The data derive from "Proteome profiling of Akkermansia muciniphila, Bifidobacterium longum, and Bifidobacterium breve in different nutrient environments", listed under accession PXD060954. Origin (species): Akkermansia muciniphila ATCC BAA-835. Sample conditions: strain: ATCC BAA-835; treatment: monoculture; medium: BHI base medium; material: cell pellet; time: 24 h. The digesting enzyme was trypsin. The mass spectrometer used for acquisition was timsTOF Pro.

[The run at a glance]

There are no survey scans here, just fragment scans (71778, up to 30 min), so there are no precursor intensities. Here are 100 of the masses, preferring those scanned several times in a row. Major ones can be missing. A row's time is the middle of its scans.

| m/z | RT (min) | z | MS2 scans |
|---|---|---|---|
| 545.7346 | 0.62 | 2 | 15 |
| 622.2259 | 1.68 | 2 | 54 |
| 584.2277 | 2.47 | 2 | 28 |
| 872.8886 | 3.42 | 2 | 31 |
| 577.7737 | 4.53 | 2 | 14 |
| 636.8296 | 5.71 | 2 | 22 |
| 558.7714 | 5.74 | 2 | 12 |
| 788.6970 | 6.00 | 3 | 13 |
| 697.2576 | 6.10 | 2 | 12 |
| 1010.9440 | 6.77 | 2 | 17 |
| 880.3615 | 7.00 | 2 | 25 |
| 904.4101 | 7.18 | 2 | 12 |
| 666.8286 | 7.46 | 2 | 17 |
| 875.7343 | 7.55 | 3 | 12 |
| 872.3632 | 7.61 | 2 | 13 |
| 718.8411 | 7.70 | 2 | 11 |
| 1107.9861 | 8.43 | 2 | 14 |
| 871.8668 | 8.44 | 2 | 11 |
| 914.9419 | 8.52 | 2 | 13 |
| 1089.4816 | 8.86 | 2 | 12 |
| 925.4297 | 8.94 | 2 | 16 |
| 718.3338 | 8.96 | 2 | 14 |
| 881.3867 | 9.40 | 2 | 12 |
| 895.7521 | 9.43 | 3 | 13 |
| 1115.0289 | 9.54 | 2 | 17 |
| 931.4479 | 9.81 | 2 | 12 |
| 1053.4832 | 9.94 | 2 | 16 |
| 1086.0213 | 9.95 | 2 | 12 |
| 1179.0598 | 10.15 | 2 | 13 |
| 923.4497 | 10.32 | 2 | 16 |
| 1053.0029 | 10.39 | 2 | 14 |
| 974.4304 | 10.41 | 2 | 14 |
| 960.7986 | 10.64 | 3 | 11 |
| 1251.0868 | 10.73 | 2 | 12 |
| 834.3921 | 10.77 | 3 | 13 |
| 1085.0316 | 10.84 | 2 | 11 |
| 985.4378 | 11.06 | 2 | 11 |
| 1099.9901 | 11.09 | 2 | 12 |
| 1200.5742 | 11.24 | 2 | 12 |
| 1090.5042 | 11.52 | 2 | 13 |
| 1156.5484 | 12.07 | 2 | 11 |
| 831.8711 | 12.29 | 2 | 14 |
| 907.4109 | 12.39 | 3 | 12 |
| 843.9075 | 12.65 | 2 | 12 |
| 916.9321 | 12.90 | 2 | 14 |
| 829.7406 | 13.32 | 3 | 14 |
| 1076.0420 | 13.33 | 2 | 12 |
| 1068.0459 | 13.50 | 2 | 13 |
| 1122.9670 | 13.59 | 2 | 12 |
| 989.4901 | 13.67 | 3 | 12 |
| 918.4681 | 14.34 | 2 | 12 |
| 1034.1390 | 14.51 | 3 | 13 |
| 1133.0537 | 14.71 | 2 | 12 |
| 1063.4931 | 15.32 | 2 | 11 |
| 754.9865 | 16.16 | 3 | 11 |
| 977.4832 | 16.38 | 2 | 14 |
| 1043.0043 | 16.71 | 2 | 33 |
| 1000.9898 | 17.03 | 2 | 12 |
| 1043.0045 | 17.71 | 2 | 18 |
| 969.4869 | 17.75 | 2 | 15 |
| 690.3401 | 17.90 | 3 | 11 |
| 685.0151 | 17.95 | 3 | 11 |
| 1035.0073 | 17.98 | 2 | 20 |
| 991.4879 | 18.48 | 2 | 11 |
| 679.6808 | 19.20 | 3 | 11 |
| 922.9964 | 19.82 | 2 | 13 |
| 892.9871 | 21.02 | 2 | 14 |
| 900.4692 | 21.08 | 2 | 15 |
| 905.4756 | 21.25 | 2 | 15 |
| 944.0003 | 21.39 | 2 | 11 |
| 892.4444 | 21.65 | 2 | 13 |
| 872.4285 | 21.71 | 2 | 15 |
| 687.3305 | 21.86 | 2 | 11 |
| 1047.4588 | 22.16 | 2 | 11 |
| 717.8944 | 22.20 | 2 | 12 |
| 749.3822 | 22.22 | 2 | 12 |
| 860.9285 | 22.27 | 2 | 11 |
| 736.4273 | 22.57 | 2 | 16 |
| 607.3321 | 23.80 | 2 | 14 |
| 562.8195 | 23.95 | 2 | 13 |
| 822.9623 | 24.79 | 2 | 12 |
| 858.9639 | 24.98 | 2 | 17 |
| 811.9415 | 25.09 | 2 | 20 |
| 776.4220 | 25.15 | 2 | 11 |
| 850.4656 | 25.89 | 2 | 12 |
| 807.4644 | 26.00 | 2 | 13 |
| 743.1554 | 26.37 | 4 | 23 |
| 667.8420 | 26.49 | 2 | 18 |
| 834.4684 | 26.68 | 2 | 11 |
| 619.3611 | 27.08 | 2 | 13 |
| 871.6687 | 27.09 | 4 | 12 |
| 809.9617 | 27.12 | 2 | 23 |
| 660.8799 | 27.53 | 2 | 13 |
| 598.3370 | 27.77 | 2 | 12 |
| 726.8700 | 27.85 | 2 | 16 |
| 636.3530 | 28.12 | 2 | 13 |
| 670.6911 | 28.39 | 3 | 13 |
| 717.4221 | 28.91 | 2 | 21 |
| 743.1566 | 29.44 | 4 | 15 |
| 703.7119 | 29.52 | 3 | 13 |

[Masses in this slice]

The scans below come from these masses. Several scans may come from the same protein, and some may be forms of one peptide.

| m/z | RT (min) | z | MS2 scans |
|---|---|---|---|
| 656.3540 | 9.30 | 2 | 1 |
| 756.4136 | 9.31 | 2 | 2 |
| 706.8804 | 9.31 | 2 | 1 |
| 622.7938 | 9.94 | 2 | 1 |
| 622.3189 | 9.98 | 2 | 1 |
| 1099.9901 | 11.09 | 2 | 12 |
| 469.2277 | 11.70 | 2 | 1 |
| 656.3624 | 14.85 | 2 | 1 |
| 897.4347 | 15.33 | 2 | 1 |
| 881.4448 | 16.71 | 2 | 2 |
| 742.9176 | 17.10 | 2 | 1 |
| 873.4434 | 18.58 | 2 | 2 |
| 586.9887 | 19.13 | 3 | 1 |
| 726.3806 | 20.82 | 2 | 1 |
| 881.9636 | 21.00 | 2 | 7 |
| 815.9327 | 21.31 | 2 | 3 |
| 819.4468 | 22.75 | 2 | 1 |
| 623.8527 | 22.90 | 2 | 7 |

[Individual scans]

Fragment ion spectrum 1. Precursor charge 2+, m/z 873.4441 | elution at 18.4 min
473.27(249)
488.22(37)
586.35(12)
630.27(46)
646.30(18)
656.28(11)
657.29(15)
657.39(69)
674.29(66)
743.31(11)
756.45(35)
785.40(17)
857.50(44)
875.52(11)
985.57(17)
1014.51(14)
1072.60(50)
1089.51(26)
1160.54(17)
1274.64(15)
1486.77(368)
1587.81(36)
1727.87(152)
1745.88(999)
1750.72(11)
Peptide candidates:
- TGTPMWSQTVAIPASAK - 0.99
From: Molecular chaperone (Amuc_1789, B2UMQ1)
Ions assigned: 473.27 is y5, 586.35 is y6, 657.39 is y7, 756.45 is y8, 857.50 is y9, 985.57 is y10, 1072.60 is y11, 1486.77 is y14, 1587.81 is y15, 488.22 is b5, 674.29 is b6, 1089.51 is b10, 1160.54 is b11, 785.40 is y15-H2O 2+, 656.28 is b6-H2O, 743.31 is b7-H2O, 646.30 is a6, 1745.88 is prec, 630.27 is internal-PMWSQ

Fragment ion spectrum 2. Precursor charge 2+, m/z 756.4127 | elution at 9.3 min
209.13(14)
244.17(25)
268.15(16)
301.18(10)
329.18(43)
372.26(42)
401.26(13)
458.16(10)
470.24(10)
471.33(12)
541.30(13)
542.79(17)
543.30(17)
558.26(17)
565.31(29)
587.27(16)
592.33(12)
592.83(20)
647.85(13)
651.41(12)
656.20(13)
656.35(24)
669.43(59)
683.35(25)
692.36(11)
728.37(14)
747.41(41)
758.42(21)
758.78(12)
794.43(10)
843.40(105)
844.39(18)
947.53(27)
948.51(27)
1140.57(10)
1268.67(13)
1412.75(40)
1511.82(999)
Peptide candidates:
- VTGAVHYDPTVKPK - 0.99
From: Molecular chaperone (Amuc_1789, B2UMQ1)
Ions assigned: 244.17 is y2, 372.26 is y3, 471.33 is y4, 669.43 is y6, 947.53 is y8, 542.79 is y9 2+, 592.33 is y10 2+, 656.35 is y12 2+, 1412.75 is y13, 329.18 is b4, 565.31 is b6, 728.37 is b7, 843.40 is b8, 1140.57 is b11, 1268.67 is b12, 683.35 is b13 2+, 651.41 is y6-H2O, 647.85 is y12-NH3 2+, 747.41 is prec-H2O 2+, 1511.82 is prec, 543.30 is y9 2+ 13C

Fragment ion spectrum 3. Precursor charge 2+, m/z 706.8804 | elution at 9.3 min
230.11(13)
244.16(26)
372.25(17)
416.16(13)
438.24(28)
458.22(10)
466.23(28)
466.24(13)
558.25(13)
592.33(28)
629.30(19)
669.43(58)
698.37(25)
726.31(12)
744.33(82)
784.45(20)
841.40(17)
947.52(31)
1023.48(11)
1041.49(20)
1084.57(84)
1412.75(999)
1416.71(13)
Against scan 2, this peptide measures about 99.06 Da lighter. Recurring here: that scan's y2, y6, y8 and y10 2+. Shifted by that mass: that scan's b4 to 230.11 (b3 here), b6 to 466.24 (b5 here), b7 to 629.30 (b6 here), b8 to 744.33 (b7 here), b11 to 1041.49 (b10 here).
Peptide candidates:
- TGAVHYDPTVKPK - 0.99
From: Molecular chaperone (Amuc_1789, B2UMQ1)
Ions assigned: 244.16 is y2, 669.43 is y6, 784.45 is y7, 947.52 is y8, 1084.57 is y9, 592.33 is y10 2+, 230.11 is b3, 466.24 is b5, 629.30 is b6, 744.33 is b7, 1041.49 is b10, 726.31 is b7-H2O, 1023.48 is b10-H2O, 438.24 is a5, 698.37 is prec-NH3 2+, 1412.75 is prec, 416.16 is internal-HYD

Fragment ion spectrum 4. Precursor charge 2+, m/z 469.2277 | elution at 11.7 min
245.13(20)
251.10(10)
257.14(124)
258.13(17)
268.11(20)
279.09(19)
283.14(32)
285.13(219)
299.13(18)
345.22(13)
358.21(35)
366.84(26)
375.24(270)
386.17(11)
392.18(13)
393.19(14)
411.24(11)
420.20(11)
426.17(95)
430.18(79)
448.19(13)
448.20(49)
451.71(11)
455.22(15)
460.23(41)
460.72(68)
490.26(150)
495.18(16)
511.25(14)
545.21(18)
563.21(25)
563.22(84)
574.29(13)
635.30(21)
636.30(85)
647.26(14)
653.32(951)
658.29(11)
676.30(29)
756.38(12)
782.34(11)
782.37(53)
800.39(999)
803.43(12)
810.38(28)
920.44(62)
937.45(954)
Peptide candidates:
- HFYDLSR - 0.99
From: Molecular chaperone (Amuc_1789, B2UMQ1)
Ions assigned: 375.24 is y3, 490.26 is y4, 653.32 is y5, 800.39 is y6, 285.13 is b2, 448.20 is b3, 563.22 is b4, 676.30 is b5, 245.13 is y2-NH3, 358.21 is y3-NH3, 635.30 is y5-H2O, 636.30 is y5-NH3, 392.18 is y6-NH3 2+, 430.18 is b3-H2O, 545.21 is b4-H2O, 658.29 is b5-H2O, 257.14 is a2, 420.20 is a3, 460.23 is prec-H2O 2+, 937.45 is prec, 426.17 is internal-FYD

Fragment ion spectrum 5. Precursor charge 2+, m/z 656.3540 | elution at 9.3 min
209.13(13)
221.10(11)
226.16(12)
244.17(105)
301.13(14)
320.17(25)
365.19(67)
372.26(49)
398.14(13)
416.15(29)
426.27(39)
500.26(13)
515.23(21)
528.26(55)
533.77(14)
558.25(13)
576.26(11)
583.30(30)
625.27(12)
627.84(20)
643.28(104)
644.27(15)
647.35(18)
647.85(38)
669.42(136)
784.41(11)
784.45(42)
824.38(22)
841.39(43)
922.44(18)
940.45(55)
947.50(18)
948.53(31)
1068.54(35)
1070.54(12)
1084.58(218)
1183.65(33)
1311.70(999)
Against scan 3, this peptide measures about 101.05 Da lighter. The peaks in common include scan 3's y2, y6, y7, y8 and y9. Shifted by that mass: scan 3's b5 to 365.19 (b4 here), b6 to 528.26 (b5 here), b7 to 643.28 (b6 here), b10 to 940.45 (b9 here).
Peptide candidates:
- GAVHYDPTVKPK - 0.99
From: Molecular chaperone (Amuc_1789, B2UMQ1)
Ions assigned: 244.17 is y2, 372.26 is y3, 669.42 is y6, 784.45 is y7, 947.50 is y8, 1084.58 is y9, 1183.65 is y10, 627.84 is y11 2+, 365.19 is b4, 528.26 is b5, 643.28 is b6, 841.39 is b8, 940.45 is b9, 1068.54 is b10, 583.30 is b11 2+, 533.77 is y9-H2O 2+, 625.27 is b6-H2O, 922.44 is b9-H2O, 500.26 is a5, 647.35 is prec-H2O 2+, 647.85 is prec-NH3 2+, 1311.70 is prec, 301.13 is internal-HY, 426.27 is internal-PTVK

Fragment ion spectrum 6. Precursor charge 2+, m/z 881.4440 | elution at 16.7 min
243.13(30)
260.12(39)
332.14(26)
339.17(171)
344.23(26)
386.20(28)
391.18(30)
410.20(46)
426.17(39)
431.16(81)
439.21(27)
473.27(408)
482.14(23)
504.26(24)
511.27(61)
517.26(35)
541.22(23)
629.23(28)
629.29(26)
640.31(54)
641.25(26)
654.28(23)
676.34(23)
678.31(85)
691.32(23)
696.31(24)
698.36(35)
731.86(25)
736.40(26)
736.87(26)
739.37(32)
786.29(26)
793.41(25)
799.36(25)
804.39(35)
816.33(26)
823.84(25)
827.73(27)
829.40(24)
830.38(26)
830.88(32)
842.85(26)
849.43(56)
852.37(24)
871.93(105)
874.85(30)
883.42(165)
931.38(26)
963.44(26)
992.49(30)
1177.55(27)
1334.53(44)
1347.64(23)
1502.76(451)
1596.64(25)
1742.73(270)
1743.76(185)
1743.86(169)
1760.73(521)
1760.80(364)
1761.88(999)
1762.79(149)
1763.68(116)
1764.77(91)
Peptide candidates:
- TGTPM(+15.99)WSQTVAIPASAK - 0.40
- LEGSGDGKRWATIEDK - 0.15
From: Molecular chaperone (Amuc_1789, B2UMQ1), if the peptide is right
Ions assigned (first sequence): 473.27 is y5, 1502.76 is y14, 260.12 is b3, 793.41 is y15-H2O 2+, 339.17 is b4-H2O, 1761.88 is prec

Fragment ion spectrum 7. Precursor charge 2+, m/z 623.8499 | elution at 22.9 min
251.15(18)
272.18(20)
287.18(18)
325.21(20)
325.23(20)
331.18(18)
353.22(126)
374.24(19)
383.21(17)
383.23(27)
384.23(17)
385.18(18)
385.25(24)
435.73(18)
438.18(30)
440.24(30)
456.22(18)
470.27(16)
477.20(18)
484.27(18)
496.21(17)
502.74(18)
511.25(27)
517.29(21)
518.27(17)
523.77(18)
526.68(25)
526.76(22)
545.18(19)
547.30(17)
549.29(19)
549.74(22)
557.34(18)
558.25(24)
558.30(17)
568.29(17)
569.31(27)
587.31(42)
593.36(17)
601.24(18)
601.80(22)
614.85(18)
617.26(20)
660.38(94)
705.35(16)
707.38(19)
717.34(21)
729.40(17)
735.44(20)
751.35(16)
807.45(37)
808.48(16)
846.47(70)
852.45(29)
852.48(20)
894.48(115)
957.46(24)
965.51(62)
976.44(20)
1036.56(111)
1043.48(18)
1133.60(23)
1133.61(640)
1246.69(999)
Peptide candidates:
- LPAASFLC(+57.02)VIR - 0.99
From: Transcriptional regulator, MerR family (Amuc_0888, B2UQI6)
Ions assigned: 547.30 is y4, 660.38 is y5, 807.45 is y6, 894.48 is y7, 965.51 is y8, 1036.56 is y9, 1133.61 is y10, 353.22 is b4, 440.24 is b5, 587.31 is b6, 558.30 is y10-H2O 2+, 569.31 is b6-H2O, 614.85 is prec-H2O 2+, 1246.69 is prec

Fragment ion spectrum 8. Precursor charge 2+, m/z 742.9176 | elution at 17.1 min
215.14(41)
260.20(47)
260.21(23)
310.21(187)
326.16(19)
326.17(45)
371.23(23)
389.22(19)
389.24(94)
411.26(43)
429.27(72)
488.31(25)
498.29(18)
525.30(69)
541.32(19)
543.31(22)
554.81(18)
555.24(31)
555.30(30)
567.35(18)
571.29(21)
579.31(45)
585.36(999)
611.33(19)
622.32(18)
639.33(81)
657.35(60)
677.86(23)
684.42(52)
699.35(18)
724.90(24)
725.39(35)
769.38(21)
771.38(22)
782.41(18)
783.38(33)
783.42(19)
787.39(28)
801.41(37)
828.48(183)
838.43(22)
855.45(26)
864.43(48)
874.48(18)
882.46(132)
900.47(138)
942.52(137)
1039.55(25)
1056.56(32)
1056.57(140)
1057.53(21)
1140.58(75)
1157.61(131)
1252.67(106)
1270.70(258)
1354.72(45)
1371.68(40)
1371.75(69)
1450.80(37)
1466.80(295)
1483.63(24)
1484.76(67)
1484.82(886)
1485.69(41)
Peptide candidates:
- LTITNNSGVPVELK - 0.99
From: Molecular chaperone (Amuc_1789, B2UMQ1)
Ions assigned: 260.20 is y2, 389.24 is y3, 488.31 is y4, 585.36 is y5, 684.42 is y6, 371.23 is y7 2+, 828.48 is y8, 942.52 is y9, 1056.57 is y10, 1157.61 is y11, 579.31 is y11 2+, 1270.70 is y12, 1371.75 is y13, 215.14 is b2, 429.27 is b4, 543.31 is b5, 657.35 is b6, 801.41 is b8, 900.47 is b9, 567.35 is y5-H2O, 1039.55 is y10-NH3, 1140.58 is y11-NH3, 1354.72 is y13-NH3, 677.86 is y13-NH3 2+, 310.21 is b3-H2O, 411.26 is b4-H2O, 525.30 is b5-H2O, 882.46 is b9-H2O, 1484.82 is prec, 326.17 is internal-PVE

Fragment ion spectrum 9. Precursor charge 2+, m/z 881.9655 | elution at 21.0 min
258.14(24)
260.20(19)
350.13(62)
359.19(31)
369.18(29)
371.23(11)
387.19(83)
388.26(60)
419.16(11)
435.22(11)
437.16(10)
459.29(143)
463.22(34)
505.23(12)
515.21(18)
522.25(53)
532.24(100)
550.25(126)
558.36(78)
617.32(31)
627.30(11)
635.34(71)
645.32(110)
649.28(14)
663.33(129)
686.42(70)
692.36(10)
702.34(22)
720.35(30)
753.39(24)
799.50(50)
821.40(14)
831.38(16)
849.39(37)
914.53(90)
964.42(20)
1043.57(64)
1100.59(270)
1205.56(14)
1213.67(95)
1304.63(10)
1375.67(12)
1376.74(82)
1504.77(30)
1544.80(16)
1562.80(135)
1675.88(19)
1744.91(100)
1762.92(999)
Peptide candidates: unidentified

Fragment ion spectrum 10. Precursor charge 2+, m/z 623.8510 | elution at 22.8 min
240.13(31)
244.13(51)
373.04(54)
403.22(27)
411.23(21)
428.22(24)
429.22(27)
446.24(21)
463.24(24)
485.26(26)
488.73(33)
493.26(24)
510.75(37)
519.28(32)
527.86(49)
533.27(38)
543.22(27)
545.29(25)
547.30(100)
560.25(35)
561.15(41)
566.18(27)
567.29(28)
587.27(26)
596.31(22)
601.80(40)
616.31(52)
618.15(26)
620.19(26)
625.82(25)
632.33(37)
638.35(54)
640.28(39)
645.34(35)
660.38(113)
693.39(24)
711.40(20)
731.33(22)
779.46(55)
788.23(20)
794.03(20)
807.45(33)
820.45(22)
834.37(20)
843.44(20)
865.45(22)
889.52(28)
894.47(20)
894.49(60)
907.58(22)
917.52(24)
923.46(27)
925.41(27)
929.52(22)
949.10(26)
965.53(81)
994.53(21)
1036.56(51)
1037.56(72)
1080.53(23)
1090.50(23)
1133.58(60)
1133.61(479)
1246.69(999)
The same precursor as scan 7 and at about the same time. The peaks in common include scan 7's y4, y5, y6, y7, y8, y9 and y10.
Peptide candidates:
- LPAASFLC(+57.02)VIR - 0.99
From: Transcriptional regulator, MerR family (Amuc_0888, B2UQI6)
Ions assigned: 547.30 is y4, 660.38 is y5, 807.45 is y6, 894.49 is y7, 965.53 is y8, 1036.56 is y9, 1133.61 is y10, 240.13 is internal-PAA

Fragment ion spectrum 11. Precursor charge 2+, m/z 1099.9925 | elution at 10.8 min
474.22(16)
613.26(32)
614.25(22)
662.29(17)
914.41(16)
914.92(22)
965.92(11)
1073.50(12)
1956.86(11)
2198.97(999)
Peptide candidates: none found

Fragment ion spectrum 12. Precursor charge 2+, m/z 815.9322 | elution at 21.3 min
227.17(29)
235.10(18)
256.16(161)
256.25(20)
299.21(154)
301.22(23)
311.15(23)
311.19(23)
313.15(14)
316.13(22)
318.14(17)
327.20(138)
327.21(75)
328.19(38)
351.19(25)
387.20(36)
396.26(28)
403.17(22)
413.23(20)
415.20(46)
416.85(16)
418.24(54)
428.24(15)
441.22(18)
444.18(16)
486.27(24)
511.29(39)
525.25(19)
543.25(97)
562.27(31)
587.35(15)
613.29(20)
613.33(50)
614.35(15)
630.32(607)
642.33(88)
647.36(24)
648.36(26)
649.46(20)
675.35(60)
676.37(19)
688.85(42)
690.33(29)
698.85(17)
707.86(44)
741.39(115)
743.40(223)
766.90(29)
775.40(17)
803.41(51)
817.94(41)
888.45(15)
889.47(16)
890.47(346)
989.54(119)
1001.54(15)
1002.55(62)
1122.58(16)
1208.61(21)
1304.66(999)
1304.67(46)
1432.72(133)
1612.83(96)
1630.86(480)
Peptide candidates:
- VVGAPSMVFLPDGSVR - 0.99
From: Molecular chaperone (Amuc_1789, B2UMQ1)
Ions assigned: 418.24 is y4, 630.32 is y6, 743.40 is y7, 890.47 is y8, 989.54 is y9, 1304.67 is y12, 1432.72 is y14, 256.16 is b3, 327.20 is b4, 511.29 is b6, 642.33 is b7, 741.39 is b8, 888.45 is b9, 1001.54 is b10, 613.29 is y6-NH3, 486.27 is y9-H2O 2+, 707.86 is y14-H2O 2+, 299.21 is a4, 1630.86 is prec, 313.15 is internal-GAPS, 316.13 is internal-PSM, 318.14 is internal-SMV, 415.20 is internal-PSMV, 562.27 is internal-PSMVF, 675.35 is internal-PSMVFL

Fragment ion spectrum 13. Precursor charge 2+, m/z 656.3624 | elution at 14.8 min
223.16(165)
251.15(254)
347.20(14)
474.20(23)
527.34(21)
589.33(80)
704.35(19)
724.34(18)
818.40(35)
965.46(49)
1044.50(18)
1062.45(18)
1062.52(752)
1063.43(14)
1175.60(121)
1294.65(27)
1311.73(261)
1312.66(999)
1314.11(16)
Peptide candidates: not identified
Seems to contain ions of: HLPFNDLETAR (2+), giving 251.15 is b2, 589.33 is y5, 704.35 is y6, 724.34 is b6, 818.40 is y7, 965.46 is y8, 1062.52 is y9, 1175.60 is y10

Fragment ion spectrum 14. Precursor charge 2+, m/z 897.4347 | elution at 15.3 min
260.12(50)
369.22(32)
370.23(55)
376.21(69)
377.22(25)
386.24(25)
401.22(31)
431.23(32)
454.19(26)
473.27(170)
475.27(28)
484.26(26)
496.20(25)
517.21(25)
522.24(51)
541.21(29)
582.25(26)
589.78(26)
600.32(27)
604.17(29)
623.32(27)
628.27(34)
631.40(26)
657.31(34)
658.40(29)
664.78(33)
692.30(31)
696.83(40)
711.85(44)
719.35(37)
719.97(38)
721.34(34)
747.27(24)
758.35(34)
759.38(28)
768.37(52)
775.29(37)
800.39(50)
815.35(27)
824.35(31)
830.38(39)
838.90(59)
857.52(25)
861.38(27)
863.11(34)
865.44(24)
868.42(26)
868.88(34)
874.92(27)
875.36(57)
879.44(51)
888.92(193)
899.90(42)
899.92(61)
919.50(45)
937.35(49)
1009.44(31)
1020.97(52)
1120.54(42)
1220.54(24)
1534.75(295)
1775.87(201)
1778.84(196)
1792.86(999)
Peptide candidates: unassigned

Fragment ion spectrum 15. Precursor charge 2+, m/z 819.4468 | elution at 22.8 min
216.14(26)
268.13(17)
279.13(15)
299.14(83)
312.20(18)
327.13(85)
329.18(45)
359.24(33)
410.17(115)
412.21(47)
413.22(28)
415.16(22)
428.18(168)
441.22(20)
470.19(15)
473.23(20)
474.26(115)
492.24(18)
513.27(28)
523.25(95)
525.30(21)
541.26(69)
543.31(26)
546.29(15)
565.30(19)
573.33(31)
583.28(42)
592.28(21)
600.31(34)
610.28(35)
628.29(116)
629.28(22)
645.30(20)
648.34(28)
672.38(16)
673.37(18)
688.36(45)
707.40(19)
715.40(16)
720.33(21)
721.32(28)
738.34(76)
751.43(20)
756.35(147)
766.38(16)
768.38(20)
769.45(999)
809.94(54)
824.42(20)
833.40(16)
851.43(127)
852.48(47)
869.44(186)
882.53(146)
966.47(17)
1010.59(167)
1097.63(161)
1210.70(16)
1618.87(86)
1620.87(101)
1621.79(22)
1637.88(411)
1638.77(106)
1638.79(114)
Peptide candidates:
- YYTLSQIPVVDAIR - 0.99
From: Transcriptional regulator, MerR family (Amuc_0888, B2UQI6)
Ions assigned: 359.24 is y3, 474.26 is y4, 573.33 is y5, 769.45 is y7, 882.53 is y8, 1010.59 is y9, 1097.63 is y10, 1210.70 is y11, 327.13 is b2, 428.18 is b3, 541.26 is b4, 628.29 is b5, 756.35 is b6, 869.44 is b7, 410.17 is b3-H2O, 523.25 is b4-H2O, 610.28 is b5-H2O, 738.34 is b6-H2O, 851.43 is b7-H2O, 299.14 is a2, 513.27 is a4, 1637.88 is prec, 329.18 is internal-LSQ

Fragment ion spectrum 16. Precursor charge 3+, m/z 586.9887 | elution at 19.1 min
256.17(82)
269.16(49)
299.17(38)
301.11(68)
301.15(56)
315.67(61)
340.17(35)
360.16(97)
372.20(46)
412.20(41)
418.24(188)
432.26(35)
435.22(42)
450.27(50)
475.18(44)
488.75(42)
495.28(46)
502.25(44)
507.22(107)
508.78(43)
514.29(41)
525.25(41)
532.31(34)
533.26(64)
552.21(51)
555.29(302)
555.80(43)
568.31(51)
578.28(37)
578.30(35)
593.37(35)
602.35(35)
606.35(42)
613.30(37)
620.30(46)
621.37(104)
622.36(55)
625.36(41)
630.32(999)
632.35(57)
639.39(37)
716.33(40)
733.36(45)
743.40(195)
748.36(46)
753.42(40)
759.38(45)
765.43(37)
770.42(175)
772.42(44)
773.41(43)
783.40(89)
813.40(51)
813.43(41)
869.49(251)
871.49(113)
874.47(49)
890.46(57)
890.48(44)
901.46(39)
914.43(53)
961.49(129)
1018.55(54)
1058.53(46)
Against scan 12, the neutral mass is about 128.09 Da heavier. Shared peaks include scan 12's y4, y6, y7 and y8. Shifted by that mass: scan 12's b6 to 639.39 (b7 here), b7 to 770.42 (b8 here), b8 to 869.49 (b9 here).
Peptide candidates:
- KVVGAPSMVFLPDGSVR - 0.90
From: Molecular chaperone (Amuc_1789, B2UMQ1)
Ions assigned: 418.24 is y4, 533.26 is y5, 630.32 is y6, 315.67 is y6 2+, 743.40 is y7, 372.20 is y7 2+, 890.48 is y8, 495.28 is y9 2+, 639.39 is b7, 770.42 is b8, 869.49 is b9, 508.78 is b10 2+, 613.30 is y6-NH3, 621.37 is b7-H2O, 622.36 is b7-NH3, 256.17 is internal-VVG
Further peaks fit a co-eluting peptide: FLMDIPPADR (2+), giving 507.22 is b4, 555.29 is y5, 783.40 is y7, 914.43 is y8

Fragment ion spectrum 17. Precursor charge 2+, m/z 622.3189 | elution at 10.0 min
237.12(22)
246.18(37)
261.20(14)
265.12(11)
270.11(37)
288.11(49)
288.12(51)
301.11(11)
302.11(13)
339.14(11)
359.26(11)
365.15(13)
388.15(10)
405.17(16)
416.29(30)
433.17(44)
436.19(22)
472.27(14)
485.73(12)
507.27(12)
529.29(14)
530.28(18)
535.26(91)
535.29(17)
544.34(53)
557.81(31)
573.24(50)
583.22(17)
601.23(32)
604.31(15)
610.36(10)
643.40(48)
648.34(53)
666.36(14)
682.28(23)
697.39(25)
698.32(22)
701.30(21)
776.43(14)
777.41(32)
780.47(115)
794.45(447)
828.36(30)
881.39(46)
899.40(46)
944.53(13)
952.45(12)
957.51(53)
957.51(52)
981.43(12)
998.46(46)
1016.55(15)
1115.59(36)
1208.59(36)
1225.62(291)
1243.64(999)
Peptide candidates:
- EGNYHVQAVVK - 0.90
From: Molecular chaperone (Amuc_1789, B2UMQ1)
Ions assigned: 246.18 is y2, 416.29 is y4, 544.34 is y5, 643.40 is y6, 780.47 is y7, 472.27 is y8 2+, 529.29 is y9 2+, 557.81 is y10 2+, 301.11 is b3, 601.23 is b5, 828.36 is b7, 899.40 is b8, 998.46 is b9, 583.22 is b5-H2O, 682.28 is b6-H2O, 881.39 is b8-H2O, 981.43 is b9-NH3, 573.24 is a5, 1243.64 is prec
Further peaks fit a co-eluting peptide: DATYPSNHVLK (2+), giving 288.12 is b3, 610.36 is y5, 697.39 is y6, 794.45 is y7, 957.51 is y8

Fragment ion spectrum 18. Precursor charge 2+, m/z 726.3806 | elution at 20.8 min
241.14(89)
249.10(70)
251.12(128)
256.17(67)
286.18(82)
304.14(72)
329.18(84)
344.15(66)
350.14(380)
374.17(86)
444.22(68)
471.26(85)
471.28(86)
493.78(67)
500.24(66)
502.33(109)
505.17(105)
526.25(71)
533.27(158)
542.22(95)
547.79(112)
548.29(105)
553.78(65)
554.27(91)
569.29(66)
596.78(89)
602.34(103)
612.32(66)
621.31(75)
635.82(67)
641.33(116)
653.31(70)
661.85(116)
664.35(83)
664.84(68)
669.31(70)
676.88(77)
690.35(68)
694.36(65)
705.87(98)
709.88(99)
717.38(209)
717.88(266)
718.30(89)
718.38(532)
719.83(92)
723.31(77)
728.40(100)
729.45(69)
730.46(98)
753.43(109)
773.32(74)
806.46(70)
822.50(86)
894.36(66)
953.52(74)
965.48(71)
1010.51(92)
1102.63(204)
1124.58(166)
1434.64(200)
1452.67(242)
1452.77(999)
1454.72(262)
Peptide candidates:
- (-17.03)-QHTPEFNILITR - 0.90
From: Transcriptional regulator, MerR family (Amuc_0888, B2UQI6)
Ions assigned: 502.33 is y4, 729.45 is y6, 1102.63 is y9, 602.34 is y10 2+, 249.10 is b2, 350.14 is b3, 723.31 is b6, 661.85 is y11-H2O 2+, 717.38 is prec-H2O 2+, 717.88 is prec-NH3 2+

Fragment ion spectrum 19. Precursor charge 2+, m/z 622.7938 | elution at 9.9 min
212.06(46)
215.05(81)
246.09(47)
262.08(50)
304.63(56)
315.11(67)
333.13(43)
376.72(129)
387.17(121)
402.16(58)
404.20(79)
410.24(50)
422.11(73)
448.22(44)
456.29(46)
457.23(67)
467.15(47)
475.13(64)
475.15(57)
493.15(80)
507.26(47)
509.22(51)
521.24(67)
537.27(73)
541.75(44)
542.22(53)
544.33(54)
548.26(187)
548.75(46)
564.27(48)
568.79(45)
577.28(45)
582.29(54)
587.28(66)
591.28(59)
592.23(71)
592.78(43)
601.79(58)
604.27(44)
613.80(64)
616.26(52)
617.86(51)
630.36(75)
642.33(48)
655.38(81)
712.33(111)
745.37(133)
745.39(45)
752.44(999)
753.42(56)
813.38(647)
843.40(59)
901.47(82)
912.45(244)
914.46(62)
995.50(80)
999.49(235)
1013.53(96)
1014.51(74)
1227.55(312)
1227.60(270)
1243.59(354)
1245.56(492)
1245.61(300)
Peptide candidates:
- AC(+57.02)TC(+57.02)PPAQIAR - 0.98
From: Mg chelatase, subunit ChlI (Amuc_0788, B2UQ87)
Ions assigned: 655.38 is y6, 752.44 is y7, 376.72 is y7 2+, 1013.53 is y9, 507.26 is y9 2+, 587.28 is y10 2+, 333.13 is b3, 493.15 is b4, 448.22 is y8-NH3 2+, 995.50 is y9-H2O, 315.11 is b3-H2O, 475.15 is b4-H2O, 613.80 is prec-H2O 2+, 410.24 is internal-PAQI, 422.11 is internal-C(+57.02)TC(+57.02)

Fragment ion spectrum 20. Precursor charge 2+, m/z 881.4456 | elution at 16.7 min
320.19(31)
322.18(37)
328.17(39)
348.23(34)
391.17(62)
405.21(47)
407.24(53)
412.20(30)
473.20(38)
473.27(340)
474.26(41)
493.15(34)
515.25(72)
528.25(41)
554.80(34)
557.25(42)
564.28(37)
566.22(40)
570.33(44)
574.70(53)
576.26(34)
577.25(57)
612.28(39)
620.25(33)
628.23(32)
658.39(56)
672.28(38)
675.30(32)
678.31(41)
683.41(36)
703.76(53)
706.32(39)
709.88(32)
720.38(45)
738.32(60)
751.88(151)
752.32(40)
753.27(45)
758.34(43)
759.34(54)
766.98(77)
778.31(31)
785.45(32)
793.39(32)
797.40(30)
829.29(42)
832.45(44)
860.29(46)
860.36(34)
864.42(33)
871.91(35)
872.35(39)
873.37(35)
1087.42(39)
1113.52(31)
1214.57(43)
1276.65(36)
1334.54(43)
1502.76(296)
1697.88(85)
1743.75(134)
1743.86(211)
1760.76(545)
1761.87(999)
Peptide candidates:
- TGTPM(+15.99)WSQTVAIPASAK - 0.60
From: Molecular chaperone (Amuc_1789, B2UMQ1), if the peptide is right
Ions assigned: 473.27 is y5, 1502.76 is y14, 751.88 is y14 2+, 793.39 is y15-H2O 2+, 672.28 is b6-H2O, 1761.87 is prec

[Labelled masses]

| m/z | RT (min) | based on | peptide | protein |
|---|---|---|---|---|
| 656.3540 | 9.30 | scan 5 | GAVHYDPTVKPK | Molecular chaperone (B2UMQ1) |
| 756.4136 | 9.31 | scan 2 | VTGAVHYDPTVKPK | Molecular chaperone (B2UMQ1) |
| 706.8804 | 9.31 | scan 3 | TGAVHYDPTVKPK | Molecular chaperone (B2UMQ1) |
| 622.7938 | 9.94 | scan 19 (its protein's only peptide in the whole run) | AC(+57.02)TC(+57.02)PPAQIAR | Mg chelatase, subunit ChlI (B2UQ87) (rests on one peptide) |
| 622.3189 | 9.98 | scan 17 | EGNYHVQAVVK | Molecular chaperone (B2UMQ1) |
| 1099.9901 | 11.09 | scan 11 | no label | - |
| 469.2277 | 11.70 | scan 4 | HFYDLSR | Molecular chaperone (B2UMQ1) |
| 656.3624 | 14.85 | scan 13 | no label | - |
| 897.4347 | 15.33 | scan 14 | no label | - |
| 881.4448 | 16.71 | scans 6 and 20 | TGTPM(+15.99)WSQTVAIPASAK (uncertain) | Molecular chaperone (B2UMQ1), if the peptide is right |
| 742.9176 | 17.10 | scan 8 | LTITNNSGVPVELK | Molecular chaperone (B2UMQ1) |
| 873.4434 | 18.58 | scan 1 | TGTPMWSQTVAIPASAK | Molecular chaperone (B2UMQ1) |
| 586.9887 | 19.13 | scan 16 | KVVGAPSMVFLPDGSVR | Molecular chaperone (B2UMQ1) |
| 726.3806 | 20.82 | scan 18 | (-17.03)-QHTPEFNILITR | Transcriptional regulator, MerR family (B2UQI6) |
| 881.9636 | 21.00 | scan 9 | no label | - |
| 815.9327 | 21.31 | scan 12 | VVGAPSMVFLPDGSVR | Molecular chaperone (B2UMQ1) |
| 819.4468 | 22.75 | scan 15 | YYTLSQIPVVDAIR | Transcriptional regulator, MerR family (B2UQI6) |
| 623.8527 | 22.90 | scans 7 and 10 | LPAASFLC(+57.02)VIR | Transcriptional regulator, MerR family (B2UQI6) |

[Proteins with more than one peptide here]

- Scans 1, 2, 3, 4, 5, 8, 12, 16 and 17: 9 peptides of Molecular chaperone (Amuc_1789, B2UMQ1). These scans cover residues 42-55, 103-120, 139-155 and 239-269 of its 280 residues. Scans 6 and 20 may belong here too.
- Scans 7, 10, 15 and 18: 3 peptides of Transcriptional regulator, MerR family (Amuc_0888, B2UQI6). These scans cover residues 45-58, 146-157 and 208-218 of its 270 residues.